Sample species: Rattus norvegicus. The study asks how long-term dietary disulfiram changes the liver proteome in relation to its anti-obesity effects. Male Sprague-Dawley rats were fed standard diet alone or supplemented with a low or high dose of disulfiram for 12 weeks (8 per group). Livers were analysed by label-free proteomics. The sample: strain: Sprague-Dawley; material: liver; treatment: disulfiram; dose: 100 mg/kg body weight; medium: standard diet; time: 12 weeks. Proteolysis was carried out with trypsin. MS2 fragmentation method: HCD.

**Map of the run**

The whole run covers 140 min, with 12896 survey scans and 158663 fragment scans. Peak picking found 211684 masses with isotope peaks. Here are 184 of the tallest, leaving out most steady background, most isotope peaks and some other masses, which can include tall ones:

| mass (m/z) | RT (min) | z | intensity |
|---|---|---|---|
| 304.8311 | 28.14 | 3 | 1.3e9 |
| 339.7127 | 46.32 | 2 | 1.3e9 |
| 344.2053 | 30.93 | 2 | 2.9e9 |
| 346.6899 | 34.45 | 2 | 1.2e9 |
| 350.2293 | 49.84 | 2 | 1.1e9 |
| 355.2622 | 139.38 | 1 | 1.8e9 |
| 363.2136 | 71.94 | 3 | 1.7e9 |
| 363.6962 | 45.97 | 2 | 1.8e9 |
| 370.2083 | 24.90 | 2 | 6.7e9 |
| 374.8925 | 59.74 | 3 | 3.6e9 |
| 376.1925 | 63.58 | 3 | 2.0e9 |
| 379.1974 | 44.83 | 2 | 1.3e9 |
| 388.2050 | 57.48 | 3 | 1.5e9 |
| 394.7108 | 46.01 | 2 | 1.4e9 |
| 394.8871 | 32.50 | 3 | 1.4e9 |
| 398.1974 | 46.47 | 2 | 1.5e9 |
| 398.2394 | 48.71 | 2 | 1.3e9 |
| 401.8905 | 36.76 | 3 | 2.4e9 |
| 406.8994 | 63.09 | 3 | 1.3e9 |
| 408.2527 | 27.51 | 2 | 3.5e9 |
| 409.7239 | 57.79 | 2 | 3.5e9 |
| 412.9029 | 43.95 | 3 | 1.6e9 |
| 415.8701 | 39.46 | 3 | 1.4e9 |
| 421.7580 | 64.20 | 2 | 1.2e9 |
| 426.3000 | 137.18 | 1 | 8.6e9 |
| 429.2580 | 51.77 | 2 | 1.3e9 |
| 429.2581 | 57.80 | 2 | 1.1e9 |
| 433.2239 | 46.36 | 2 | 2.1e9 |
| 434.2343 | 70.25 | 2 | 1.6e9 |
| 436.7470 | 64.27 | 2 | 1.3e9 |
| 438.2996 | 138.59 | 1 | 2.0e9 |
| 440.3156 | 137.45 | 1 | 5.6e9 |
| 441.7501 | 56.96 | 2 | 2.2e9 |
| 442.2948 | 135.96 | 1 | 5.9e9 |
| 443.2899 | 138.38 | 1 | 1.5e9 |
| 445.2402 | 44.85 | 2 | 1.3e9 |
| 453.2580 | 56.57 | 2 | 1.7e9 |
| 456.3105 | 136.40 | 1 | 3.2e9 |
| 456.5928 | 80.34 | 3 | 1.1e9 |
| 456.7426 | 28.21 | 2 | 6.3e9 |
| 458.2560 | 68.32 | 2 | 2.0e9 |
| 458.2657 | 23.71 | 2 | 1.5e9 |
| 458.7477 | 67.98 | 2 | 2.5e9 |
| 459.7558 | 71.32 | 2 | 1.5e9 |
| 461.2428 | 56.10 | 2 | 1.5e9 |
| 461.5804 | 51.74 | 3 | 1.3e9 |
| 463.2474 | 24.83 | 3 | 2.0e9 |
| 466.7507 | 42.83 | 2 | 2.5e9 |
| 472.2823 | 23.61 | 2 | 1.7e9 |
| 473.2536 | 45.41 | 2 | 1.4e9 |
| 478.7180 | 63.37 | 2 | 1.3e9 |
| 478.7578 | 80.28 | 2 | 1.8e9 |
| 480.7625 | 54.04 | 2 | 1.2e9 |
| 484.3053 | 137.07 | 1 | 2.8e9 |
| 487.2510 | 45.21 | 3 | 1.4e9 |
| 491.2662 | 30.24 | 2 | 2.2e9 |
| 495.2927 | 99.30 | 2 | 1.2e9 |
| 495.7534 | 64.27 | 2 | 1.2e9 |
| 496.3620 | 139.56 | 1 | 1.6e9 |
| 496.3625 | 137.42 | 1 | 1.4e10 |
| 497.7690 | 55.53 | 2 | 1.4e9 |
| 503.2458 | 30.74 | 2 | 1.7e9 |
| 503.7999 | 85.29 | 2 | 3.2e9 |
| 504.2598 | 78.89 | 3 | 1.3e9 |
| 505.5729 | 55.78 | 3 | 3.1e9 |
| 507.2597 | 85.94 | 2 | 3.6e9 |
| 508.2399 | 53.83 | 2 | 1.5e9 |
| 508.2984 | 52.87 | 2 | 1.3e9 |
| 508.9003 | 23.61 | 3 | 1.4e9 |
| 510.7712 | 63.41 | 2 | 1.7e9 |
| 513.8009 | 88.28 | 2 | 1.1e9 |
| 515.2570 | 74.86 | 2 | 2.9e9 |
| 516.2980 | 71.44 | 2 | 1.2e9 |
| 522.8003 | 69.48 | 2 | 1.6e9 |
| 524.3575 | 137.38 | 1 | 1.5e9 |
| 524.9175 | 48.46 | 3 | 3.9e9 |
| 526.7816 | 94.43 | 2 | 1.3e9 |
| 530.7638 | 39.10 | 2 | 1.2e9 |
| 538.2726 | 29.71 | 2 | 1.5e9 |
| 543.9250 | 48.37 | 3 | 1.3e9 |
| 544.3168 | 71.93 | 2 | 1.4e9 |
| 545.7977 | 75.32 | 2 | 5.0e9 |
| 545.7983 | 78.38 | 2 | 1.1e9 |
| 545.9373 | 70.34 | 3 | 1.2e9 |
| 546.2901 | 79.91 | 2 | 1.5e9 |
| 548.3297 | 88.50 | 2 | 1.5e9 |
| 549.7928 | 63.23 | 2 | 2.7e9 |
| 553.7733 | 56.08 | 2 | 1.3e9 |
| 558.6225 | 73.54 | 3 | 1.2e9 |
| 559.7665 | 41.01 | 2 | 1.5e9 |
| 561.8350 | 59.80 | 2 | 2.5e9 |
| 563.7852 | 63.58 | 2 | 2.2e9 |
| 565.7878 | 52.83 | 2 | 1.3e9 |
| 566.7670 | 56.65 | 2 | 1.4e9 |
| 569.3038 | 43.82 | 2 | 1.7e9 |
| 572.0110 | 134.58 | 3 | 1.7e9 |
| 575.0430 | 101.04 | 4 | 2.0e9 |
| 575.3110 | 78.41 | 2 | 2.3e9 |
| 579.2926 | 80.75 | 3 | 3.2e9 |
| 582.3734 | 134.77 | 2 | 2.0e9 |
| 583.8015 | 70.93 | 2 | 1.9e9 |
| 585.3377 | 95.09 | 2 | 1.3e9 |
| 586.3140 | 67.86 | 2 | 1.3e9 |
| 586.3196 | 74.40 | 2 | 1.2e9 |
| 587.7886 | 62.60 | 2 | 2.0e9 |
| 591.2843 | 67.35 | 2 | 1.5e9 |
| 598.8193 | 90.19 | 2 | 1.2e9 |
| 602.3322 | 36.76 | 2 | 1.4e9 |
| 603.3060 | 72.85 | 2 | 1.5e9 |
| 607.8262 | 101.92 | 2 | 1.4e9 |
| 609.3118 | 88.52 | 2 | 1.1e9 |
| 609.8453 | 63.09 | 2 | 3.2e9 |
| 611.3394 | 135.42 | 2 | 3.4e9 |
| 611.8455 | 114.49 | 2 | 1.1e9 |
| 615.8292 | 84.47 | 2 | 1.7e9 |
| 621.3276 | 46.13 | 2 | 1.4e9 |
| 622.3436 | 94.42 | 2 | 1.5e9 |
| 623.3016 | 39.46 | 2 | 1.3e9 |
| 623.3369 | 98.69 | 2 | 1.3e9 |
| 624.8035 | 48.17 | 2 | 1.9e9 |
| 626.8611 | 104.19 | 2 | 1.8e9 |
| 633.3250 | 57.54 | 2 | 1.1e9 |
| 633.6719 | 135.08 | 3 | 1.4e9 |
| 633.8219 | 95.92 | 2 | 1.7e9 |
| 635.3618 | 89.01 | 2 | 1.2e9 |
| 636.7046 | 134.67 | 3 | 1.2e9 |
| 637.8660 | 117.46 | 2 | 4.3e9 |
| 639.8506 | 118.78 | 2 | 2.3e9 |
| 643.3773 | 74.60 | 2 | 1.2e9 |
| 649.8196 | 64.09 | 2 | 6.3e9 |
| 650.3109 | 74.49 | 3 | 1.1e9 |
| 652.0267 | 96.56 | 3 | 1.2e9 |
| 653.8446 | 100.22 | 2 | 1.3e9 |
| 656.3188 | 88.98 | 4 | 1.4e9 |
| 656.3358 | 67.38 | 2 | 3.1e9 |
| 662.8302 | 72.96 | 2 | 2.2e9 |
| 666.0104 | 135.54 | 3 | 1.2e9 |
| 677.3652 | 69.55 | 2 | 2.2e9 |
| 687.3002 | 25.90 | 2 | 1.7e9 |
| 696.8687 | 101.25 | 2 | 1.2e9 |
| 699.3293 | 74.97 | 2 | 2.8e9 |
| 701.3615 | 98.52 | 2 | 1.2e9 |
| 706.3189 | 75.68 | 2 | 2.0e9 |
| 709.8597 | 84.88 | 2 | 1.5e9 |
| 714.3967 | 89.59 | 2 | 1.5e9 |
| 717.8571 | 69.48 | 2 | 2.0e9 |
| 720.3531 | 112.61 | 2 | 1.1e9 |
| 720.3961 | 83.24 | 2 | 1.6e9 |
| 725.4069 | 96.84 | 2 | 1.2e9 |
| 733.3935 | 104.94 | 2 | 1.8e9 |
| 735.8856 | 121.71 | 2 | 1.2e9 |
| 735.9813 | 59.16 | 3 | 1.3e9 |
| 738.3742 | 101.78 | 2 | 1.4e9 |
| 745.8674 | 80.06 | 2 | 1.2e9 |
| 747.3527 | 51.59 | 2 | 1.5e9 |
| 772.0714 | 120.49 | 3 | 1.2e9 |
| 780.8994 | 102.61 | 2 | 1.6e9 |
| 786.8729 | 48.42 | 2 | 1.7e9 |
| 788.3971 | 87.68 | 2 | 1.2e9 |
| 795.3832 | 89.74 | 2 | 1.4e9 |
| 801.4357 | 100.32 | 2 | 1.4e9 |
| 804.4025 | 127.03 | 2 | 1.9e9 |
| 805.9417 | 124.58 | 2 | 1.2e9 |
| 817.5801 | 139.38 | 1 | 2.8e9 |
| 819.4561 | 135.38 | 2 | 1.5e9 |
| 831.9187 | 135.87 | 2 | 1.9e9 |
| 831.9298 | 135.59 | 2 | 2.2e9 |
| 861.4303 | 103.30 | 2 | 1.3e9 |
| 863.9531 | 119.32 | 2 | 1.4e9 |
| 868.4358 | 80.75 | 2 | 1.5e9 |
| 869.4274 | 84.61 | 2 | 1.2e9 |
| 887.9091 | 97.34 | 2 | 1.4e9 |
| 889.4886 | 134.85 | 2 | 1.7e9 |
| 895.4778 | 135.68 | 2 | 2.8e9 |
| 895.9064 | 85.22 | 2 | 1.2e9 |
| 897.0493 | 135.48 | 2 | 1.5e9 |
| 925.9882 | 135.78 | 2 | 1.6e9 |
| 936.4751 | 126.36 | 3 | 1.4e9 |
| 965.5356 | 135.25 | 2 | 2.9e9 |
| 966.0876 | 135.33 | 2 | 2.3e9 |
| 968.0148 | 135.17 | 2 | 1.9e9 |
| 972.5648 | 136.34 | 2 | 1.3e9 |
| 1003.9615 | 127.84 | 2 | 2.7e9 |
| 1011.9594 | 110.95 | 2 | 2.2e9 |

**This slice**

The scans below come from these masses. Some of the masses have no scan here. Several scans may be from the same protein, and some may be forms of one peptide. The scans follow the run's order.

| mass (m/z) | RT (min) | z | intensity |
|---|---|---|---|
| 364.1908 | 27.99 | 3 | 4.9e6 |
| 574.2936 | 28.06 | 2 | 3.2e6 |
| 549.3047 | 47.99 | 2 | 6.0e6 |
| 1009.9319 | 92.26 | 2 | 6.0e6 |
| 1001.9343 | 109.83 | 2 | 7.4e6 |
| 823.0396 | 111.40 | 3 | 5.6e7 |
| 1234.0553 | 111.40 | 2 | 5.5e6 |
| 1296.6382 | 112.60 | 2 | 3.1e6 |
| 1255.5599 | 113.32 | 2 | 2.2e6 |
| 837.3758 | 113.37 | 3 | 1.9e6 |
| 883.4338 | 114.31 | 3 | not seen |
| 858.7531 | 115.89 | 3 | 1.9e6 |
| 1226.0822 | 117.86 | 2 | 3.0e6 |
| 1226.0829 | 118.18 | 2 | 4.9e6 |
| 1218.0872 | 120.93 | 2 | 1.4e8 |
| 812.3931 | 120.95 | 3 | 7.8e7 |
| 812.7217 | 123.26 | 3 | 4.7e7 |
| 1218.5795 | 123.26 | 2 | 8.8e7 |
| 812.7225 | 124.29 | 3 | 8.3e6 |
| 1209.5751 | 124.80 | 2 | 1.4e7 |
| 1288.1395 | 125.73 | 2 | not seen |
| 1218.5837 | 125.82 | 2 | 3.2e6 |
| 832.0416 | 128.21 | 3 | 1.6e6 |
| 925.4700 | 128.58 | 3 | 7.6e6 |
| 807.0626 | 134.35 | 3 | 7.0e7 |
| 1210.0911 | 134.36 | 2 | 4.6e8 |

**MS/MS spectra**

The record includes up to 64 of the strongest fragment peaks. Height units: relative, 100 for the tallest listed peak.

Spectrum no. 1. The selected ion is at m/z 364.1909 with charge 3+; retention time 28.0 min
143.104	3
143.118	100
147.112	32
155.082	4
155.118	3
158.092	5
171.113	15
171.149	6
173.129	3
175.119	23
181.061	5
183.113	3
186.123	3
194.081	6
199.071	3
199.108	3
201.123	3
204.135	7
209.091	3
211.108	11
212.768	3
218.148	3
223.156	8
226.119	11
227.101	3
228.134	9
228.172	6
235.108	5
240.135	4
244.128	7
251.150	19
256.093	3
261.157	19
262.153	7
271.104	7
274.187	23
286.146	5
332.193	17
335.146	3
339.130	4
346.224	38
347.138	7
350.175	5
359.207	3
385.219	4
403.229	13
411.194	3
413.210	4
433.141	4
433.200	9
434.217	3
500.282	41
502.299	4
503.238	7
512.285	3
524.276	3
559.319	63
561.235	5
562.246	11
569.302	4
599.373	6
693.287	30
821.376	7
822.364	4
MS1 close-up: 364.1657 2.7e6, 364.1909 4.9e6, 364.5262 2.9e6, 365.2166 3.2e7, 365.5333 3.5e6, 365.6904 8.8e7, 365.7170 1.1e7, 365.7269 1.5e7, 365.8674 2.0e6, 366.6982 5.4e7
Putative peptide: AVVKMEGDNK (0.99)
Explained peaks:
143.118 a2
147.112 y1
171.113 b2
244.128 y2-NH3
261.157 y2
411.194 y7²⁺
433.141 internal MEGD
433.200 y4
512.285 b5-NH3
562.246 y5
693.287 y6
821.376 y7

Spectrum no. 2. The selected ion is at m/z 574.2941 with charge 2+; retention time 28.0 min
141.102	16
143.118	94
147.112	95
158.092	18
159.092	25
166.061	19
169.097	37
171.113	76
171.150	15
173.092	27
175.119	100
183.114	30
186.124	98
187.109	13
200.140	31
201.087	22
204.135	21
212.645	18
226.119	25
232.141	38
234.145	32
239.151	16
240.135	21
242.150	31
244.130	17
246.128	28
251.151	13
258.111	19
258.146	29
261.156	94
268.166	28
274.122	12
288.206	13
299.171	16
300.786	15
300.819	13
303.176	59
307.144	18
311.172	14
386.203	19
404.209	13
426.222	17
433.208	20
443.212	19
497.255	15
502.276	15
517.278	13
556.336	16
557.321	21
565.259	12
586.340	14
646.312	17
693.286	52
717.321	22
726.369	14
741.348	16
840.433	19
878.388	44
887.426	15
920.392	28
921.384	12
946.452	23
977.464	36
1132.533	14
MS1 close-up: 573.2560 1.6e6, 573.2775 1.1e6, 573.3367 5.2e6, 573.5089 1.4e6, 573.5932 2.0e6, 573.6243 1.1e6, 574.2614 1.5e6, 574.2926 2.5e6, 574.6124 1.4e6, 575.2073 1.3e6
Relative to scan 1, the neutral mass is about 57.02 Da heavier. Shared peaks include scan 1's b2, y1, y2, y4 and y6.
Putative peptide: AVVK[Carbamidomethyl]MEGDNK (0.75)
Explained peaks:
143.118 a2
147.112 y1
171.113 b2
244.130 y2-NH3
261.156 y2
433.208 y4
586.340 b5
693.286 y6
887.426 b8
977.464 y8

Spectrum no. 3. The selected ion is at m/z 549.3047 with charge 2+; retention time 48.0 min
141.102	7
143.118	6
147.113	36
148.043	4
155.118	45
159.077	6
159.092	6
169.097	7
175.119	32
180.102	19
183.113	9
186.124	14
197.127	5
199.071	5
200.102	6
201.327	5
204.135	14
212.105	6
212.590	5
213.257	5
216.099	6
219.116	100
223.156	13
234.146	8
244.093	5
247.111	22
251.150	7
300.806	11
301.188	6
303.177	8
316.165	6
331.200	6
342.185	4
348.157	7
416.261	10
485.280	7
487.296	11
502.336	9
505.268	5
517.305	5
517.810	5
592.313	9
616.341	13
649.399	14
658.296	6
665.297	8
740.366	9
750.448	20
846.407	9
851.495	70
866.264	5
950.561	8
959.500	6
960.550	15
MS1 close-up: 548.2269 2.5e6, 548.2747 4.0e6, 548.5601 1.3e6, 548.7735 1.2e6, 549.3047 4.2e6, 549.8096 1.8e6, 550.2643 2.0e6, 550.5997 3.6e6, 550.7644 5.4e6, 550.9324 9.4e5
Putative peptide: M[Oxidation]VTTFKGIK[Carbamidomethyl] (0.40); alternatively M[Oxidation]VTTFK[Carbamidomethyl]GIK (0.35)
Explained peaks (first sequence):
183.113 b2-CH4SO
186.124 y1-H2O
204.135 y1
219.116 a2
247.111 b2
348.157 b3
502.336 y4
517.305 parent-CH4SO²⁺
517.810 parent-CH4SO²⁺ 13C
649.399 y5
750.448 y6
851.495 y7
950.561 y8

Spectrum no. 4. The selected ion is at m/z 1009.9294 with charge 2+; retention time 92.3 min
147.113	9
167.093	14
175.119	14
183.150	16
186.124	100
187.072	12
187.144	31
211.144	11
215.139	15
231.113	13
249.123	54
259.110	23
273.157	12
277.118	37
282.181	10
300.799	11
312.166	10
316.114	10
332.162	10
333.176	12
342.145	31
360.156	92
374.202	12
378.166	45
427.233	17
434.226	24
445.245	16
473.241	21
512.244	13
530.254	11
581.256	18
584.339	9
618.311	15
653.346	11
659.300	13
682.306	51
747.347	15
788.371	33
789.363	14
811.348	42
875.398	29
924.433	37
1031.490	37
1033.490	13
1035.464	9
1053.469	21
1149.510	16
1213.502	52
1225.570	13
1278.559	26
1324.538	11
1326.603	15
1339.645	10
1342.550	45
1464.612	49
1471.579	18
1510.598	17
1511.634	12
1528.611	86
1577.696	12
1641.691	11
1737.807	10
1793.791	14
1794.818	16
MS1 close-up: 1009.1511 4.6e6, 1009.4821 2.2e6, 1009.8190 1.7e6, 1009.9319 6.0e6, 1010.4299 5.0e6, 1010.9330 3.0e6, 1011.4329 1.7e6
Putative peptide: EFTLGEEC[Carbamidomethyl]ELETM[Oxidation]TGEK (0.99)
Explained peaks:
147.113 y1
187.072 internal GE
187.144 internal TL-CO
215.139 internal TL
249.123 a2
259.110 b2-H2O
277.118 b2
316.114 internal GEE
333.176 y3
360.156 b3-H2O
378.166 b3
434.226 y4
473.241 b4-H2O
530.254 b5-H2O
581.256 y5
618.311 y6-CH4SO
659.300 b6-H2O
682.306 y6
747.347 y7-CH4SO
811.348 y7
924.433 y8
1035.464 y9-H2O
1053.469 y9
1149.510 y10-CH4SO
1213.502 y10
1324.538 y11-H2O
1342.550 y11
1464.612 y13-CH4SO
1471.579 y12
1510.598 y13-H2O
1528.611 y13
1577.696 y14-CH4SO
1641.691 y14

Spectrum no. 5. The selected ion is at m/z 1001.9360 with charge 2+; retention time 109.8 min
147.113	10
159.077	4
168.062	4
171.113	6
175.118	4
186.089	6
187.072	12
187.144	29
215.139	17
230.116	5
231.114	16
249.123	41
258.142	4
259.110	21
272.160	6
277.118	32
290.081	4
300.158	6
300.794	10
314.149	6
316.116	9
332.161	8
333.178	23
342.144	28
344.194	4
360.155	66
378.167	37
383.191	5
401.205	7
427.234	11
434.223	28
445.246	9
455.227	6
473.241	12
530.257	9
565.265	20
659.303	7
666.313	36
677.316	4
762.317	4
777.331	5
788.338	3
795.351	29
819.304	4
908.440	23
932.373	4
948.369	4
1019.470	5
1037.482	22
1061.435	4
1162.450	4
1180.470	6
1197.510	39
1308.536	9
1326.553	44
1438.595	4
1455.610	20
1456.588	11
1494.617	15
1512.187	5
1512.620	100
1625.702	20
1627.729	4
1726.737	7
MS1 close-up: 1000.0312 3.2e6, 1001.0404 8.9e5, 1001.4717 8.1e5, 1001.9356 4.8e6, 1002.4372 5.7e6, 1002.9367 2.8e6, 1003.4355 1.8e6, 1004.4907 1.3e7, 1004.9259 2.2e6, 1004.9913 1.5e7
Against scan 4, this peptide measures about 15.99 Da lighter. The peaks in common include scan 4's b2, b3, y1, y3 and y4. Moved by the same mass: scan 4's y5 to 565.265, y6 to 666.313, y7 to 795.351, y8 to 908.440, y9 to 1037.482.
Putative peptide: EFTLGEEC[Carbamidomethyl]ELETMTGEK (0.99)
Explained peaks:
147.113 y1
159.077 internal TG
171.113 internal LG
187.072 internal GE
187.144 internal TL-CO
215.139 internal TL
249.123 a2
258.142 y2-H2O
259.110 b2-H2O
272.160 internal TLG
277.118 b2
290.081 internal EC[Carbamidomethyl]
300.158 internal LGE
316.116 internal GEE
333.178 y3
360.155 b3-H2O
378.167 b3
401.205 internal TLGE
434.223 y4
473.241 b4-H2O
530.257 b5-H2O
565.265 y5
659.303 b6-H2O
666.313 y6
677.316 b6
788.338 b7-H2O
795.351 y7
908.440 y8
948.369 b8-H2O
1019.470 y9-H2O
1037.482 y9
1197.510 y10
1308.536 y11-H2O
1326.553 y11
1438.595 b12
1455.610 y12
1494.617 y13-H2O
1512.620 y13
1625.702 y14
1726.737 y15

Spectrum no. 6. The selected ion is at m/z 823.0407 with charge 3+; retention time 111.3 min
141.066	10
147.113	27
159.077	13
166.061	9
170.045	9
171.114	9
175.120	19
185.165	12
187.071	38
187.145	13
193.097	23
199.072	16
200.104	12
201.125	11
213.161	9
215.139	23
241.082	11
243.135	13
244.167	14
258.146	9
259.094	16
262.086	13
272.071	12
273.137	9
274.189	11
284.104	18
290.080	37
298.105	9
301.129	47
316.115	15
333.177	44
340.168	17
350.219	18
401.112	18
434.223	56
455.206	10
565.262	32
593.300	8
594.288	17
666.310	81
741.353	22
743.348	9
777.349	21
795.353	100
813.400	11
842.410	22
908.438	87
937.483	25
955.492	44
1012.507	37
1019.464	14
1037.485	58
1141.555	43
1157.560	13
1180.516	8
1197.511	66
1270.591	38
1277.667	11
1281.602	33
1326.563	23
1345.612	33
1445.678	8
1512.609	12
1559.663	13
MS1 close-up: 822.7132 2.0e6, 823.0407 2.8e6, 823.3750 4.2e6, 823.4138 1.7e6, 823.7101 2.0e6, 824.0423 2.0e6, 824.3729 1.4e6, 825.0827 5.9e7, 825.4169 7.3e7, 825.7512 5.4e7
Against scan 5, this peptide measures about 464.24 Da heavier. The peaks in common include scan 5's y5, y6, y7, y8, y9, y10, y11 and y13. Moved by the same mass: scan 5's b2 to 741.353 (b6 here), b3 to 842.410 (b7 here), b6 to 1141.555 (b10 here).
Putative peptide: VIHN[Deamidated]EFTLGEEC[Carbamidomethyl]ELETMTGEK (0.95)
Explained peaks:
141.066 internal TG-H2O
147.113 y1
159.077 internal TG
171.114 internal LG
185.165 a2
187.071 internal GE
187.145 internal TL-CO
213.161 b2
215.139 internal TL
241.082 internal EE-H2O
243.135 internal EL
258.146 y2-H2O
259.094 internal EE
262.086 internal EC[Carbamidomethyl]-CO
272.071 internal EC[Carbamidomethyl]-H2O
290.080 internal EC[Carbamidomethyl]
298.105 internal GEE-H2O
316.115 internal GEE
333.177 y3
350.219 b3
434.223 y4
565.262 y5
594.288 b5
666.310 y6
741.353 b6
777.349 y7-H2O
795.353 y7
842.410 b7
908.438 y8
937.483 b8-H2O
955.492 b8
1012.507 b9
1019.464 y9-H2O
1037.485 y9
1141.555 b10
1197.511 y10
1270.591 b11
1326.563 y11
1512.609 y13
1559.663 b13

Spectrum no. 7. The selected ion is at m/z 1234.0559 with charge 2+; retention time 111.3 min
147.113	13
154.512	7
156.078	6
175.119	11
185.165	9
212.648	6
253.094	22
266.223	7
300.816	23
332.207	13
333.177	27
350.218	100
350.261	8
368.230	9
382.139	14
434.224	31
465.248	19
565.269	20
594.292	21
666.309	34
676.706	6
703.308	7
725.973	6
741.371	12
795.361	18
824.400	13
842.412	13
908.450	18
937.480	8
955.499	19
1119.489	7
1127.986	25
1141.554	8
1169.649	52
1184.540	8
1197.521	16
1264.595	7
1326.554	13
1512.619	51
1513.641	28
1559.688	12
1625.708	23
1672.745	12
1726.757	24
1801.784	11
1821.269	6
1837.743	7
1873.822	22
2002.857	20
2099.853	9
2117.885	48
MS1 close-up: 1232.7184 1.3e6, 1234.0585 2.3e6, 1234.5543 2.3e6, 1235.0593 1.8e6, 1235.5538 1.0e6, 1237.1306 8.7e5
Same neutral mass as scan 6, at another charge and at about the same time. Shared peaks include that scan's y4, y5, y6, y7, y8, y10, y11 and y13.
Putative peptide: VIHN[Deamidated]EFTLGEEC[Carbamidomethyl]ELETMTGEK (0.99)
Explained peaks:
147.113 y1
185.165 a2
253.094 internal HN[Deamidated]
332.207 b3-H2O
333.177 y3
350.218 b3
382.139 internal HN[Deamidated]E
434.224 y4
465.248 b4
565.269 y5
594.292 b5
666.309 y6
741.371 b6
795.361 y7
824.400 b7-H2O
842.412 b7
908.450 y8
937.480 b8-H2O
955.499 b8
1127.986 y19²⁺
1141.554 b10
1184.540 y20²⁺
1197.521 y10
1326.554 y11
1512.619 y13
1559.688 b13
1625.708 y14
1672.745 b14
1726.757 y15
1801.784 b15
1873.822 y16
2002.857 y17
2099.853 y18-H2O
2117.885 y18

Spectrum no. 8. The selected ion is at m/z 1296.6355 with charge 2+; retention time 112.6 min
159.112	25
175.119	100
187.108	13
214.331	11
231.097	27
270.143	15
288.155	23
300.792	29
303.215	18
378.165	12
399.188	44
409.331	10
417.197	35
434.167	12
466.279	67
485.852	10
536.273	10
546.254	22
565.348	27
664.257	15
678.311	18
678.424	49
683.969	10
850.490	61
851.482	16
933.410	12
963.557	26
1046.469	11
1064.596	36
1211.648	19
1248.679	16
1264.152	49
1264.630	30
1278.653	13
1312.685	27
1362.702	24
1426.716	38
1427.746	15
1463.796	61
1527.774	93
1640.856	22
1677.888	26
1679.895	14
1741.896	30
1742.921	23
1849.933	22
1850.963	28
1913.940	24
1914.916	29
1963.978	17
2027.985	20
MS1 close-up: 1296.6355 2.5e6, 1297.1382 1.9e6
Putative peptide: SVTEFNGDTITNTM[Oxidation]TLGDIVYKR as its M+1 isotope (0.99)
Explained peaks:
159.112 a2
175.119 y1
187.108 b2
231.097 internal TE
270.143 b3-H2O
288.155 b3
303.215 y2
378.165 internal TEF
399.188 b4-H2O
417.197 b4
434.167 internal FNGD
466.279 y3
546.254 b5-H2O
565.348 y4
678.311 b6
678.424 y5
850.490 y7
933.410 b9-H2O
963.557 y8
1046.469 b10-H2O
1064.596 y9
1211.648 y10
1312.685 y11
1426.716 y12
1527.774 y13
1640.856 y14
1741.896 y15
1913.940 y17
2027.985 y18

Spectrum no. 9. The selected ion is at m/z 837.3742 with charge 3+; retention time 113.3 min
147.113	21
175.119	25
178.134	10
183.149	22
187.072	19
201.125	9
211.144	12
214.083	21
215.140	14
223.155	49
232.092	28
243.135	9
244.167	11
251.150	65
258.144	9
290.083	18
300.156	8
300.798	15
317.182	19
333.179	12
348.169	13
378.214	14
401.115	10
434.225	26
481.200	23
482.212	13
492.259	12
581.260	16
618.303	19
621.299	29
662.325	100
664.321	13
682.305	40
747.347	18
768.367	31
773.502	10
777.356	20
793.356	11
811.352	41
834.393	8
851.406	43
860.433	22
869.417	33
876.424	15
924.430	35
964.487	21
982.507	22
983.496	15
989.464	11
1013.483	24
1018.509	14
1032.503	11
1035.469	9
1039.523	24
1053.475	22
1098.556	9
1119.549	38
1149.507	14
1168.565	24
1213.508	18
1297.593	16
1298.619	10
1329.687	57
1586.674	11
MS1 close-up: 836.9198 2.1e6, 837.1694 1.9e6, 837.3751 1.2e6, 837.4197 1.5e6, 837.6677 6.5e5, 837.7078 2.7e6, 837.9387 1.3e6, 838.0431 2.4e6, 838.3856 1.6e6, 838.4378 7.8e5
Against scan 4, this peptide measures about 491.26 Da heavier. Shared peaks include scan 4's y3, y4, y5, y6, y7, y8, y9 and y10. Moved by the same mass: scan 4's b2 to 768.367 (b6 here), b3 to 869.417 (b7 here).
Putative peptide: [Formyl]-VIHNEFTLGEEC[Carbamidomethyl]ELETM[Oxidation]TGEK (0.75)
Explained peaks:
147.113 y1
258.144 y2-H2O
300.156 internal LGE
333.179 y3
378.214 b3
434.225 y4
492.259 b4
581.260 y5
621.299 b5
682.305 y6
747.347 y7-CH4SO
768.367 b6
811.352 y7
851.406 b7-H2O
860.433 y8-CH4SO
869.417 b7
924.430 y8
964.487 b8-H2O
982.507 b8
1035.469 y9-H2O
1039.523 b9
1053.475 y9
1149.507 y10-CH4SO
1168.565 b10
1213.508 y10
1297.593 b11
1586.674 b13

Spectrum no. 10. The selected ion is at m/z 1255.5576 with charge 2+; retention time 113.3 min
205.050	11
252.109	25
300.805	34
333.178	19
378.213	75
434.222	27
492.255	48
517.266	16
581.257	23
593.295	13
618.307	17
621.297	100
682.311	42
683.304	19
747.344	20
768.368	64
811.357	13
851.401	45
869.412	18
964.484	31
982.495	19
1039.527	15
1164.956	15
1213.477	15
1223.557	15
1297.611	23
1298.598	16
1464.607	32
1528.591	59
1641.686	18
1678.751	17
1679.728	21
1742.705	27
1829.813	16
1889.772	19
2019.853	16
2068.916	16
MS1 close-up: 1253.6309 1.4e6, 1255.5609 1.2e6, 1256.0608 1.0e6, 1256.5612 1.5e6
Compared with scan 4, the neutral mass is about 491.26 Da heavier. Recurring here: that scan's y3, y4, y5, y6, y7, y13 and y14. Shifted by that mass: scan 4's b2 to 768.368 (b6 here), b3 to 869.412 (b7 here).
Putative peptide: [Formyl]-VIHNEFTLGEEC[Carbamidomethyl]ELETM[Oxidation]TGEK (0.90)
Explained peaks:
252.109 internal HN
333.178 y3
378.213 b3
434.222 y4
492.255 b4
581.257 y5
618.307 y6-CH4SO
621.297 b5
682.311 y6
768.368 b6
811.357 y7
851.401 b7-H2O
869.412 b7
964.484 b8-H2O
982.495 b8
1039.527 b9
1223.557 parent-CH4SO²⁺
1297.611 b11
1464.607 y13-CH4SO
1528.591 y13
1641.686 y14
1678.751 y15-CH4SO

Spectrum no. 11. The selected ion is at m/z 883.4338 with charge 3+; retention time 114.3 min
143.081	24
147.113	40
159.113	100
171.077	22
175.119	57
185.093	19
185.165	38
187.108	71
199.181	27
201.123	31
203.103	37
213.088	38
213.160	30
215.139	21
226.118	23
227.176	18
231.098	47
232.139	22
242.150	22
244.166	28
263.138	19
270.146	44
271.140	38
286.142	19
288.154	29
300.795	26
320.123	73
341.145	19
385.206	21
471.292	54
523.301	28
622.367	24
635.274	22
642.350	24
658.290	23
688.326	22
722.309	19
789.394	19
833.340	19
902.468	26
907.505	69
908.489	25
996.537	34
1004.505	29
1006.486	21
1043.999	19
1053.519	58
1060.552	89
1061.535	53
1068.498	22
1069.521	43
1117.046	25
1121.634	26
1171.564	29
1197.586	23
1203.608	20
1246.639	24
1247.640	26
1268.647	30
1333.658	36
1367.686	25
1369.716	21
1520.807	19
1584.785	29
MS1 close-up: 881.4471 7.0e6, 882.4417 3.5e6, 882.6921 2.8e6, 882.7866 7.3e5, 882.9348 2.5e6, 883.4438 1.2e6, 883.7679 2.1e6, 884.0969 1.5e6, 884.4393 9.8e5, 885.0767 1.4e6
Putative peptide: SVTEFNGDTITNTM[Oxidation]TLGDIVYK[Carbamidomethyl]R (0.40)
Explained peaks:
159.113 a2
175.119 y1
187.108 b2
270.146 b3-H2O
286.142 internal LGD
288.154 b3
385.206 internal GDIV
523.301 y3
622.367 y4
833.340 b8-NH3
907.505 y7
1121.634 y9
1369.716 y11
1520.807 y13-CH4SO
1584.785 y13

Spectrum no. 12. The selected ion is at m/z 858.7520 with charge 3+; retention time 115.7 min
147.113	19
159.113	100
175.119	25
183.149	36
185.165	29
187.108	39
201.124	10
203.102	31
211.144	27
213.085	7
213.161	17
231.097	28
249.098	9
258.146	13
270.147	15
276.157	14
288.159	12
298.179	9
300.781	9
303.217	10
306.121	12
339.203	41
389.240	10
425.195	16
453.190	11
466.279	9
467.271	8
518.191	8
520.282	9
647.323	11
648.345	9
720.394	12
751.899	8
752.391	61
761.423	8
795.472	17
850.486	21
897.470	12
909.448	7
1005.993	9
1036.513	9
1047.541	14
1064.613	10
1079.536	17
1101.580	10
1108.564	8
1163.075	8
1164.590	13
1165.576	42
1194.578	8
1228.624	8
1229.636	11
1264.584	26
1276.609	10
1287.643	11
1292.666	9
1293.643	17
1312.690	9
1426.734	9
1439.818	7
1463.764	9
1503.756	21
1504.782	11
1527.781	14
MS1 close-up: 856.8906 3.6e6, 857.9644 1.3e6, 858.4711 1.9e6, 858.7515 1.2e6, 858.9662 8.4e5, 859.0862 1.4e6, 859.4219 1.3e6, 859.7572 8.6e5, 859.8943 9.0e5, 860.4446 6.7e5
Putative peptide: SVTEFN[Ammonia-loss]GDTITNTM[Oxidation]TLGDIVYKR (0.70)
Explained peaks:
159.113 a2
175.119 y1
187.108 b2
270.147 b3-H2O
288.159 b3
303.217 y2
466.279 y3
648.345 y11-NH3²⁺
850.486 y7
1005.993 y18²⁺
1064.613 y9
1079.536 y19²⁺
1194.578 y21²⁺
1312.690 y11
1426.734 y12
1527.781 y13

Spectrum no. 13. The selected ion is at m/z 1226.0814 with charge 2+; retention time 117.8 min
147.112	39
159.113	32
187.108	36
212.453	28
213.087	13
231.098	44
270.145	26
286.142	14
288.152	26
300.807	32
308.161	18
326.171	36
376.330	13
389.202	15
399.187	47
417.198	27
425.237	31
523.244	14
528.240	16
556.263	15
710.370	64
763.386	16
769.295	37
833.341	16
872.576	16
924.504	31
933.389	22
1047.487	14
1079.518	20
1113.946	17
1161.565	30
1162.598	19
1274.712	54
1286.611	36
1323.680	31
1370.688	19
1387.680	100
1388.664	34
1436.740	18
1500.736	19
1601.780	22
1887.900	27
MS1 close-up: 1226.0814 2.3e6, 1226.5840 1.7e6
Putative peptide: SVTEFNGDTITNTM[Dioxidation]TLGDIVYK (0.35)
Explained peaks:
147.112 y1
159.113 a2
187.108 b2
213.087 internal TE-H2O
231.098 internal TE
270.145 b3-H2O
288.152 b3
389.202 a4
399.187 b4-H2O
417.198 b4
833.341 b8-NH3
933.389 b9-H2O
1286.611 y11
1387.680 y12
1500.736 y13
1601.780 y14
1887.900 y17

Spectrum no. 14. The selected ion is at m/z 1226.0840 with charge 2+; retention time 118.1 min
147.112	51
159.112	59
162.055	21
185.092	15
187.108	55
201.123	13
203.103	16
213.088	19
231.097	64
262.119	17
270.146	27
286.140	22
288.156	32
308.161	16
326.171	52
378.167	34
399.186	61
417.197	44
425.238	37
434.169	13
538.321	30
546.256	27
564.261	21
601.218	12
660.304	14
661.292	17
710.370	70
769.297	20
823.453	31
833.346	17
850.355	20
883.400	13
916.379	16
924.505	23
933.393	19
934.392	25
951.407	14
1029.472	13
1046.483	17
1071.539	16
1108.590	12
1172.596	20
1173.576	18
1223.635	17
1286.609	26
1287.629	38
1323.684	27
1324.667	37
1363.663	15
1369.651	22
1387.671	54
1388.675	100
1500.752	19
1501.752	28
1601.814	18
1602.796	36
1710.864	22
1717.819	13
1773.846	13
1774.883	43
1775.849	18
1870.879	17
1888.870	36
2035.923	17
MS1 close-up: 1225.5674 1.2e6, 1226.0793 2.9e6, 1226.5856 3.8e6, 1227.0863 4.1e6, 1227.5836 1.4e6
Putative peptide: SVTEFNGDTITNTM[Dioxidation]TLGDIVYK (0.80)
Explained peaks:
147.112 y1
159.112 a2
187.108 b2
201.123 internal VT
203.103 internal TE-CO
213.088 internal TE-H2O
231.097 internal TE
262.119 internal FN
270.146 b3-H2O
286.140 internal LGD
288.156 b3
378.167 internal TEF
399.186 b4-H2O
417.197 b4
434.169 internal FNGD
546.256 b5-H2O
564.261 b5
660.304 b6-H2O
661.292 b6-NH3
833.346 b8-NH3
850.355 b8
933.393 b9-H2O
934.392 b9-NH3
951.407 b9
1046.483 b10-H2O
1071.539 y9
1172.596 y10
1173.576 y21-H2O²⁺
1286.609 y11
1369.651 y12-H2O
1387.671 y12
1500.752 y13
1501.752 y13 13C
1601.814 y14
1773.846 y16
1870.879 y17-NH3

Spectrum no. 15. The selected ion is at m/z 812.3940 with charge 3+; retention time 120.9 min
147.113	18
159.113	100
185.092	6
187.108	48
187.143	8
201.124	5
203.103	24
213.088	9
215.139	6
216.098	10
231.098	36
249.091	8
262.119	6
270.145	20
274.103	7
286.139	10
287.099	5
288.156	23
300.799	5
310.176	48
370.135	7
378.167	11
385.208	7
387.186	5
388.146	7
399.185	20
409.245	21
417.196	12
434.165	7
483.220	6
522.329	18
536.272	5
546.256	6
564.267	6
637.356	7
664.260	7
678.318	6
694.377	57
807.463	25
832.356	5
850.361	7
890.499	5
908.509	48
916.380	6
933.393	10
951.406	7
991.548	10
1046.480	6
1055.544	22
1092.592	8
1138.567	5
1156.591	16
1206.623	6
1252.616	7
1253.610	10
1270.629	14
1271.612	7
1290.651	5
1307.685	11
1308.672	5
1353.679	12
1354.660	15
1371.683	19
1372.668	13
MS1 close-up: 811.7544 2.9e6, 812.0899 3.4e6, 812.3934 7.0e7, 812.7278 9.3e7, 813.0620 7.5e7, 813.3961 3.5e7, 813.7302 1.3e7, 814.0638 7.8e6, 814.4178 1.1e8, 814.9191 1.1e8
Putative peptide: SVTEFNGDTITNTM[Oxidation]TLGDIVYK (0.99)
Explained peaks:
147.113 y1
159.113 a2
187.108 b2
187.143 internal TI-CO
201.124 internal VT
203.103 internal TE-CO
213.088 internal TE-H2O
215.139 internal TI
216.098 internal TN
231.098 internal TE
249.091 internal TM[Oxidation]
262.119 internal FN
270.145 b3-H2O
274.103 internal GDT
286.139 internal LGD
287.099 internal NGD
288.156 b3
310.176 y2
378.167 internal TEF
385.208 internal GDIV
387.186 internal GDTI
388.146 internal NGDT
399.185 b4-H2O
409.245 y3
417.196 b4
434.165 internal FNGD
522.329 y4
536.272 a5
546.256 b5-H2O
564.267 b5
637.356 y5
694.377 y6
807.463 y7
850.361 b8
890.499 y8-H2O
908.509 y8
933.393 b9-H2O
951.406 b9
991.548 y9-CH4SO
1046.480 b10-H2O
1055.544 y9
1092.592 y10-CH4SO
1156.591 y10
1252.616 y11-H2O
1253.610 y11-NH3
1270.629 y11
1307.685 y12-CH4SO
1353.679 y12-H2O
1354.660 y12-NH3
1371.683 y12

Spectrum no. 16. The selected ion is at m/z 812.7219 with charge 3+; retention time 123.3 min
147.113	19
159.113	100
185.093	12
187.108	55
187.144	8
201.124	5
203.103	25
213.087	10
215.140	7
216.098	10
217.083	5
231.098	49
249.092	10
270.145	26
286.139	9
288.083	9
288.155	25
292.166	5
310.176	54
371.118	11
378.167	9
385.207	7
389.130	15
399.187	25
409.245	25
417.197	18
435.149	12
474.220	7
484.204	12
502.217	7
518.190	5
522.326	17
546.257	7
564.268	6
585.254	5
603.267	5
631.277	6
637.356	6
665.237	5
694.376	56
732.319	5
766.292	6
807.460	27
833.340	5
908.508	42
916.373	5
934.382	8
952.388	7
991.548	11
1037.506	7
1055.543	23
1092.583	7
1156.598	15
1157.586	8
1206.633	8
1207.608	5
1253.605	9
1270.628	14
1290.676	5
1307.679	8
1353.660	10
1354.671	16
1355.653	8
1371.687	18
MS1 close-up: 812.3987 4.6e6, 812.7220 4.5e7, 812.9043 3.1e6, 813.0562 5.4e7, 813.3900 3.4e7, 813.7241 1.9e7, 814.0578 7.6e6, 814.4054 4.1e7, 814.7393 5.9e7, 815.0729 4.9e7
Compared with scan 15, the neutral mass is about 0.98 Da heavier. Recurring here: scan 15's y5, y6, y7, y8, y9, y10, y11 and y12. Shifted by that mass: that scan's b9 to 952.388.
Putative peptide: SVTEFN[Deamidated]GDTITNTM[Oxidation]TLGDIVYK (0.90)
Explained peaks:
147.113 y1
159.113 a2
187.108 b2
187.144 internal TI-CO
201.124 internal VT
203.103 internal TE-CO
213.087 internal TE-H2O
215.140 internal TI
216.098 internal TN
217.083 internal DT
231.098 internal TE
249.092 internal TM[Oxidation]
270.145 b3-H2O
286.139 internal LGD
288.083 internal N[Deamidated]GD
288.155 b3
292.166 y2-H2O
310.176 y2
378.167 internal TEF
385.207 internal GDIV
389.130 internal N[Deamidated]GDT
399.187 b4-H2O
409.245 y3
417.197 b4
435.149 internal FN[Deamidated]GD
522.326 y4
546.257 b5-H2O
564.268 b5
637.356 y5
694.376 y6
807.460 y7
908.508 y8
934.382 b9-H2O
952.388 b9
991.548 y9-CH4SO
1055.543 y9
1156.598 y10
1206.633 y11-CH4SO
1253.605 y11-NH3
1270.628 y11
1307.679 y12-CH4SO
1353.660 y12-H2O
1354.671 y12-H2O 13C
1371.687 y12

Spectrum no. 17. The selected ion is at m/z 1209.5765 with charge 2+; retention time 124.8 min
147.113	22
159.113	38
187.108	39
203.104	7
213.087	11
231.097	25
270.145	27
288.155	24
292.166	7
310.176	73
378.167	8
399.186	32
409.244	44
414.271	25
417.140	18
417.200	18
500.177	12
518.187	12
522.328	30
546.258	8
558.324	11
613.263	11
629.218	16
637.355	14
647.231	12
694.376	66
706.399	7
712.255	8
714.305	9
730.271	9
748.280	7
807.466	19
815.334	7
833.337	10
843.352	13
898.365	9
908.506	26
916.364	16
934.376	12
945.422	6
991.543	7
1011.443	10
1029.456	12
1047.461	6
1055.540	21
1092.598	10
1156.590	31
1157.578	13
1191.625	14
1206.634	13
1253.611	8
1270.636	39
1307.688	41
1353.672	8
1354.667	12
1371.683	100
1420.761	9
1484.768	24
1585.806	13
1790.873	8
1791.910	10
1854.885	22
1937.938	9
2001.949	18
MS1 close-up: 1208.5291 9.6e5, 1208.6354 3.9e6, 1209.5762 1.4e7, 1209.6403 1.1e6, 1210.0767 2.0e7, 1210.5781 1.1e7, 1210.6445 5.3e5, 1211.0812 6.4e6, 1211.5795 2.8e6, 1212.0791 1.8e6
Relative to scan 15, this peptide measures about 17.02 Da lighter. The peaks in common include that scan's y5, y6, y7, y8, y9, y10, y11 and y12. Moved by the same mass: scan 15's b8 to 833.337, b9 to 934.376.
Putative peptide: SVTEFN[Ammonia-loss]GDTITNTM[Oxidation]TLGDIVYK (0.70)
Explained peaks:
147.113 y1
159.113 a2
187.108 b2
203.104 internal TE-CO
213.087 internal TE-H2O
231.097 internal TE
270.145 b3-H2O
288.155 b3
292.166 y2-H2O
310.176 y2
378.167 internal TEF
399.186 b4-H2O
409.244 y3
417.140 internal FN[Ammonia-loss]GD
417.200 b4
522.328 y4
546.258 b5-H2O
637.355 y5
694.376 y6
807.466 y7
833.337 b8
908.506 y8
916.364 b9-H2O
934.376 b9
991.543 y9-CH4SO
1029.456 b10-H2O
1047.461 b10
1055.540 y9
1092.598 y10-CH4SO
1156.590 y10
1206.634 y11-CH4SO
1253.611 y11-NH3
1270.636 y11
1307.688 y12-CH4SO
1353.672 y12-H2O
1354.667 y12-NH3
1371.683 y12
1420.761 y13-CH4SO
1484.768 y13
1585.806 y14
1790.873 y17-CH4SO
1854.885 y17
1937.938 y18-CH4SO
2001.949 y18

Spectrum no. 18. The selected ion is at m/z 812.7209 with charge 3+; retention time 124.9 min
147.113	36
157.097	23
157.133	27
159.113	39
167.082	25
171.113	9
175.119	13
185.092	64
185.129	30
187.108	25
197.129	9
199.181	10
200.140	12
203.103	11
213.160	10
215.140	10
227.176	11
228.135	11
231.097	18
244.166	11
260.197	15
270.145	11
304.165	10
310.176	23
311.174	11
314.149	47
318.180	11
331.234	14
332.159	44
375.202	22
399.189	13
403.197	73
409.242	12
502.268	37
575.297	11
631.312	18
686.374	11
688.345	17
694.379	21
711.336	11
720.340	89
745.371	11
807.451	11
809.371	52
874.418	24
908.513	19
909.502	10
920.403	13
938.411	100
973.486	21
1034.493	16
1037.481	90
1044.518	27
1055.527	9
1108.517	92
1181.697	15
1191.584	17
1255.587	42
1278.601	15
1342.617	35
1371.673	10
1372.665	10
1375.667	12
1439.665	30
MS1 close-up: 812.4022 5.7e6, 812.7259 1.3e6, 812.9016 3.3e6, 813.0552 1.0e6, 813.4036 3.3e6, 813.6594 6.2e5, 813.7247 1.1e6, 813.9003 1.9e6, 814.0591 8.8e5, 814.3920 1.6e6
Same precursor as scan 16, but 2 min later. The peaks in common include scan 16's y1, y2, y3, y6, y7, y8, y9 and y12.
Putative peptide: SVTEFN[Deamidated]GDTITNTM[Oxidation]TLGDIVYK (0.65); alternatively SVTEFNGDTITN[Deamidated]TM[Oxidation]TLGDIVYK (0.20)
Explained peaks (first sequence):
147.113 y1
159.113 a2
187.108 b2
270.145 b3-H2O
310.176 y2
399.189 b4-H2O
409.242 y3
694.379 y6
807.451 y7
908.513 y8
1055.527 y9
1371.673 y12
1372.665 y12 13C

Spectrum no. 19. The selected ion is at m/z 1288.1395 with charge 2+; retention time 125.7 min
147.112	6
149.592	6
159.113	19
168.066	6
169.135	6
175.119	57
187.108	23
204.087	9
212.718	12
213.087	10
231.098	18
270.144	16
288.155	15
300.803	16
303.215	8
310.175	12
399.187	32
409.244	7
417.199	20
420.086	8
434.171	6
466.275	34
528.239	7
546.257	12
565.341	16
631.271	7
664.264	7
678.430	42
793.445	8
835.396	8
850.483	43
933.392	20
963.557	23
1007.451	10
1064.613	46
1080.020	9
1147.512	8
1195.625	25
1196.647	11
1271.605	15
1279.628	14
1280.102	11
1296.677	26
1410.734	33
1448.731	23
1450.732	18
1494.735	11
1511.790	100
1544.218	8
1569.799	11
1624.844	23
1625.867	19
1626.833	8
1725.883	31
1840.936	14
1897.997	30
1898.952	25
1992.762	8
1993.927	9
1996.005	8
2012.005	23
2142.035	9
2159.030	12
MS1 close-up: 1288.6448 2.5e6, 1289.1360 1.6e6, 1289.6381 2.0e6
Against scan 15, this peptide measures about 140.10 Da heavier. The peaks in common include scan 15's b2, b3 and b4. Moved by the same mass: scan 15's y10 to 1296.677 (y11 here), y11 to 1410.734 (y12 here), y12 to 1511.790 (y13 here).
Putative peptide: SVTEFNGDTITNTMTLGDIVYKR (0.99)
Explained peaks:
159.113 a2
175.119 y1
187.108 b2
213.087 internal TE-H2O
231.098 internal TE
270.144 b3-H2O
288.155 b3
303.215 y2
399.187 b4-H2O
417.199 b4
466.275 y3
546.257 b5-H2O
565.341 y4
678.430 y5
793.445 y6
850.483 y7
933.392 b9-H2O
963.557 y8
1064.613 y9
1147.512 b11-H2O
1279.628 parent-NH3²⁺
1296.677 y11
1410.734 y12
1494.735 y13-NH3
1511.790 y13
1624.844 y14
1840.936 y16
1897.997 y17
1993.927 b19-NH3
2012.005 y18
2142.035 y19-NH3

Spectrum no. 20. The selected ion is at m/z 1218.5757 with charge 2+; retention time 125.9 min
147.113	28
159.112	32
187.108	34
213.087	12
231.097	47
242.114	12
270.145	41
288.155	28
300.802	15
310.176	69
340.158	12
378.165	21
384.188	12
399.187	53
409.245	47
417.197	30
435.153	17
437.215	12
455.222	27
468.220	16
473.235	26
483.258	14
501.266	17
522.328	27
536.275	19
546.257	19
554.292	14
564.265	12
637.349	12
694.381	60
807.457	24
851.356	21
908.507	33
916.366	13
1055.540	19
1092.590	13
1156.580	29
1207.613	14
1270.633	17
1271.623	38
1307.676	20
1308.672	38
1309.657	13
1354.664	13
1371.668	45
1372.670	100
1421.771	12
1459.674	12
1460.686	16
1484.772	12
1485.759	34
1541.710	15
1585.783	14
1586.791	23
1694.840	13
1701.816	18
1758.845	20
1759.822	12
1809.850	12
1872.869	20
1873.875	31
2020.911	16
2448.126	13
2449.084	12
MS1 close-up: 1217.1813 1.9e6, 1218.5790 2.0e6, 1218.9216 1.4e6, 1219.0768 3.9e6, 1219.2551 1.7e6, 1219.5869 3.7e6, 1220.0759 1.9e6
Same neutral mass as scan 16, in a different charge state, but 3 min later. A modification may sit on another residue here, which would move the fragments between the two sites. Shared peaks include that scan's y3, y4, y5, y6, y7, y8, y9 and y10.
Putative peptide: SVTEFNGDTITN[Deamidated]TM[Oxidation]TLGDIVYK (0.90)
Explained peaks:
147.113 y1
159.112 a2
187.108 b2
213.087 internal TE-H2O
231.097 internal TE
270.145 b3-H2O
288.155 b3
310.176 y2
378.165 internal TEF
399.187 b4-H2O
409.245 y3
417.197 b4
522.328 y4
536.275 a5
546.257 b5-H2O
564.265 b5
637.349 y5
694.381 y6
807.457 y7
908.507 y8
1055.540 y9
1092.590 y10-CH4SO
1156.580 y10
1207.613 y11-CH4SO
1271.623 y11
1308.672 y12-CH4SO
1354.664 y12-H2O
1372.670 y12
1485.759 y13
1586.791 y14
1694.840 y16-CH4SO
1701.816 y15
1758.845 y16
1872.869 y17
1873.875 y17 13C

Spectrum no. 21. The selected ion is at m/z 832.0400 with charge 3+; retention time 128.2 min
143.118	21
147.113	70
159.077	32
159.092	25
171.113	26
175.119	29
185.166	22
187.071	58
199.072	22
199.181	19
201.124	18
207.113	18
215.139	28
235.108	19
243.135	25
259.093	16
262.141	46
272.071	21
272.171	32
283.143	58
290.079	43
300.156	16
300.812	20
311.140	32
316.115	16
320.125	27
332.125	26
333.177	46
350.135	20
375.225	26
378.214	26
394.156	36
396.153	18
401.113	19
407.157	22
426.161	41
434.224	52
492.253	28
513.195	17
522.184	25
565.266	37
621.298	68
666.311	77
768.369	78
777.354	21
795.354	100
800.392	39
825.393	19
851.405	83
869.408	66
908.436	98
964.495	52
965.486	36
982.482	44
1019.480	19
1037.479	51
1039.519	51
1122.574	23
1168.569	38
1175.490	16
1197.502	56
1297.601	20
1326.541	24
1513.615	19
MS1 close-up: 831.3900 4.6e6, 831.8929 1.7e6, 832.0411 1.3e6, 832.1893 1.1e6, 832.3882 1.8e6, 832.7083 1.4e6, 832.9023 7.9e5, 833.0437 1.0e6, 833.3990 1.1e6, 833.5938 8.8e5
Compared with scan 10, this peptide measures about 16.00 Da lighter. The peaks in common include scan 10's b5, b6, b7, b8, b9, b11, y3 and y4. Moved by the same mass: that scan's y5 to 565.266, y6 to 666.311, y7 to 795.354.
Putative peptide: [Formyl]-VIHNEFTLGEEC[Carbamidomethyl]ELETMTGEK (0.80)
Explained peaks:
143.118 internal LG-CO
147.113 y1
159.077 internal TG
171.113 internal LG
187.071 internal GE
215.139 internal TL
243.135 internal EL
259.093 internal EE
272.071 internal EC[Carbamidomethyl]-H2O
290.079 internal EC[Carbamidomethyl]
300.156 internal LGE
316.115 internal GEE
333.177 y3
378.214 b3
434.224 y4
492.253 b4
565.266 y5
621.298 b5
666.311 y6
768.369 b6
777.354 y7-H2O
795.354 y7
851.405 b7-H2O
869.408 b7
908.436 y8
964.495 b8-H2O
965.486 b8-NH3
982.482 b8
1019.480 y9-H2O
1037.479 y9
1039.519 b9
1168.569 b10
1197.502 y10
1297.601 b11
1326.541 y11

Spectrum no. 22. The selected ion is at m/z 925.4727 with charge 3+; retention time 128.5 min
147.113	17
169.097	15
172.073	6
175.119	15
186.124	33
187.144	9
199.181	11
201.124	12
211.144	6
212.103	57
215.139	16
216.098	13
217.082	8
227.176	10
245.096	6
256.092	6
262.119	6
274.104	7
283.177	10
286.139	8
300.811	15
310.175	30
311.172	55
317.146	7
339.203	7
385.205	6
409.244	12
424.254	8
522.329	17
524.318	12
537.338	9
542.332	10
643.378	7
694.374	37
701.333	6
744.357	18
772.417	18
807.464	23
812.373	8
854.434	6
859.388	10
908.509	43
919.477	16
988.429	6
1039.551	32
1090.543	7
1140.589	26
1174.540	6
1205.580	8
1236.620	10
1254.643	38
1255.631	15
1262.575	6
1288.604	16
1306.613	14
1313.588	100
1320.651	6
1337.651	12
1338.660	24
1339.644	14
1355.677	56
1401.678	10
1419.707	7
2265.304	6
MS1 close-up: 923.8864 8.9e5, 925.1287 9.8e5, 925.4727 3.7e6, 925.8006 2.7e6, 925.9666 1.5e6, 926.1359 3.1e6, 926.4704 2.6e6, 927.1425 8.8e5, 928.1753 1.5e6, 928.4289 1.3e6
Relative to scan 15, this peptide measures about 339.24 Da heavier. Recurring here: that scan's y1, y2, y3, y4, y6, y7 and y8.
Putative peptide: GIK[Carbamidomethyl]SVTEFNGDTITNTMTLGDIVYK (0.65); alternatively [Carbamidomethyl]-GIKSVTEFNGDTITNTMTLGDIVYK (0.05)
Explained peaks (first sequence):
147.113 y1
172.073 internal NG
187.144 internal TI-CO
201.124 internal VT
215.139 internal TI
216.098 internal TN
217.082 internal DT
256.092 internal GDT-H2O
262.119 internal FN
274.104 internal GDT
286.139 internal LGD
310.175 y2
317.146 internal TNT
339.203 b3-NH3
385.205 internal GDIV
409.244 y3
522.329 y4
524.318 b5-H2O
542.332 b5
643.378 b6
694.374 y6
772.417 b7
807.464 y7
908.509 y8
919.477 b8
1039.551 y9
1090.543 b10
1140.589 y10
1205.580 b11
1236.620 y11-H2O
1254.643 y11
1288.604 b12-H2O
1306.613 b12
1338.660 y12-NH3
1355.677 y12
1401.678 b13-H2O
1419.707 b13

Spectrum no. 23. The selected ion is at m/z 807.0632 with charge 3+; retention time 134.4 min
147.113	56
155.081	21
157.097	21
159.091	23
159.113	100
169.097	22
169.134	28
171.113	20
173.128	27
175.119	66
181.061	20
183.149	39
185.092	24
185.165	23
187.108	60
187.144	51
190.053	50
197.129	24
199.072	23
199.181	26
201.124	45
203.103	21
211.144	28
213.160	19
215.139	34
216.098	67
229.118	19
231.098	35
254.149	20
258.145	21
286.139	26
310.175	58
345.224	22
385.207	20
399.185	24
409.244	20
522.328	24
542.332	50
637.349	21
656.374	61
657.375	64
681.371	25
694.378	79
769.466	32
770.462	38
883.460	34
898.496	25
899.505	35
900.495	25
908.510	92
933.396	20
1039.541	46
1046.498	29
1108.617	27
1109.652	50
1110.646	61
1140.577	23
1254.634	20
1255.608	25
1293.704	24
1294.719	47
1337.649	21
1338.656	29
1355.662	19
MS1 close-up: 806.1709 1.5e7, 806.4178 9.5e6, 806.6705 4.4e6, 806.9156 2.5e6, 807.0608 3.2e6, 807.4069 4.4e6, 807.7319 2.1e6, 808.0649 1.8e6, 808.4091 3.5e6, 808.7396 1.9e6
Compared with scan 15, the neutral mass is about 15.99 Da lighter. Shared peaks include that scan's b2, y1, y2, y3, y4, y5, y6 and y8. Moved by the same mass: scan 15's y9 to 1039.541, y10 to 1140.577, y11 to 1254.634, y12 to 1355.662.
Putative peptide: SVTEFNGDTITNTMTLGDIVYK (0.99)
Explained peaks:
147.113 y1
159.113 a2
169.097 b2-H2O
187.108 b2
286.139 internal LGD
310.175 y2
385.207 internal GDIV
399.185 b4-H2O
409.244 y3
522.328 y4
637.349 y5
694.378 y6
908.510 y8
933.396 b9-H2O
1039.541 y9
1046.498 b10-H2O
1140.577 y10
1254.634 y11
1338.656 y12-NH3
1355.662 y12

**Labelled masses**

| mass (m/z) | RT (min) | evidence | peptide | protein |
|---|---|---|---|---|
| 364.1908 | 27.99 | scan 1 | AVVKMEGDNK | Fabp1 |
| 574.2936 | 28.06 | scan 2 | AVVK[Carbamidomethyl]MEGDNK (uncertain) | Fabp1, if the peptide is right |
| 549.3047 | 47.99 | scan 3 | M[Oxidation]VTTFKGIK[Carbamidomethyl] (only a guess) | Fabp1, if the peptide is right |
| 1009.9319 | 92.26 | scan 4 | EFTLGEEC[Carbamidomethyl]ELETM[Oxidation]TGEK | Fabp1 |
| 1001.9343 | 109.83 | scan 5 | EFTLGEEC[Carbamidomethyl]ELETMTGEK | Fabp1 |
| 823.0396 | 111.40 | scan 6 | VIHN[Deamidated]EFTLGEEC[Carbamidomethyl]ELETMTGEK | Fabp1 |
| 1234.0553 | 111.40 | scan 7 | VIHN[Deamidated]EFTLGEEC[Carbamidomethyl]ELETMTGEK | Fabp1 |
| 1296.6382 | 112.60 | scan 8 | SVTEFNGDTITNTM[Oxidation]TLGDIVYKR as its M+1 isotope | Fabp1 |
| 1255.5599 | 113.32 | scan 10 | [Formyl]-VIHNEFTLGEEC[Carbamidomethyl]ELETM[Oxidation]TGEK | Fabp1 |
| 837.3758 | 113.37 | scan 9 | [Formyl]-VIHNEFTLGEEC[Carbamidomethyl]ELETM[Oxidation]TGEK (uncertain) | Fabp1, if the peptide is right |
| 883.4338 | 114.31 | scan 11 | SVTEFNGDTITNTM[Oxidation]TLGDIVYK[Carbamidomethyl]R (only a guess) | Fabp1, if the peptide is right |
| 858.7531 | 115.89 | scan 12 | SVTEFN[Ammonia-loss]GDTITNTM[Oxidation]TLGDIVYKR (uncertain) | Fabp1, if the peptide is right |
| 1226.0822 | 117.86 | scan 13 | SVTEFNGDTITNTM[Dioxidation]TLGDIVYK (only a guess) | Fabp1, if the peptide is right |
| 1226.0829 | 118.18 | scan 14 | SVTEFNGDTITNTM[Dioxidation]TLGDIVYK (uncertain) | Fabp1, if the peptide is right |
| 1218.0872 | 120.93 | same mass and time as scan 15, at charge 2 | SVTEFNGDTITNTM[Oxidation]TLGDIVYK | Fabp1 |
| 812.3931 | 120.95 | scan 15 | SVTEFNGDTITNTM[Oxidation]TLGDIVYK | Fabp1 |
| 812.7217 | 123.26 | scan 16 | SVTEFN[Deamidated]GDTITNTM[Oxidation]TLGDIVYK | Fabp1 |
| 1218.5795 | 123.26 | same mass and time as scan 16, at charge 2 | SVTEFN[Deamidated]GDTITNTM[Oxidation]TLGDIVYK | Fabp1 |
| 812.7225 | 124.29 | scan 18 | SVTEFN[Deamidated]GDTITNTM[Oxidation]TLGDIVYK (site uncertain) | Fabp1 |
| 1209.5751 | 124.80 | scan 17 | SVTEFN[Ammonia-loss]GDTITNTM[Oxidation]TLGDIVYK (uncertain) | Fabp1, if the peptide is right |
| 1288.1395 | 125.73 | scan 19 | SVTEFNGDTITNTMTLGDIVYKR | Fabp1 |
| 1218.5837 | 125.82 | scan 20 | SVTEFNGDTITN[Deamidated]TM[Oxidation]TLGDIVYK | Fabp1 |
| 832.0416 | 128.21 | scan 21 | [Formyl]-VIHNEFTLGEEC[Carbamidomethyl]ELETMTGEK (uncertain) | Fabp1, if the peptide is right |
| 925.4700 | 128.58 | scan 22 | GIK[Carbamidomethyl]SVTEFNGDTITNTMTLGDIVYK (uncertain) | Fabp1, if the peptide is right |
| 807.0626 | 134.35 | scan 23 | SVTEFNGDTITNTMTLGDIVYK | Fabp1 |
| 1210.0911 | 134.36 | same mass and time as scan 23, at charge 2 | SVTEFNGDTITNTMTLGDIVYK | Fabp1 |

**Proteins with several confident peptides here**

- Scans 1, 4, 5, 6, 7, 8, 10, 15, 16, 18, 19, 20 and 23: 5 peptides of Fatty acid-binding protein, liver (Fabp1, P02692). These scans cover residues 58-78, 81-90 and 100-122 of its 127 residues. Scans 2, 3, 9, 11, 12, 13, 14, 17, 21 and 22 may belong here too.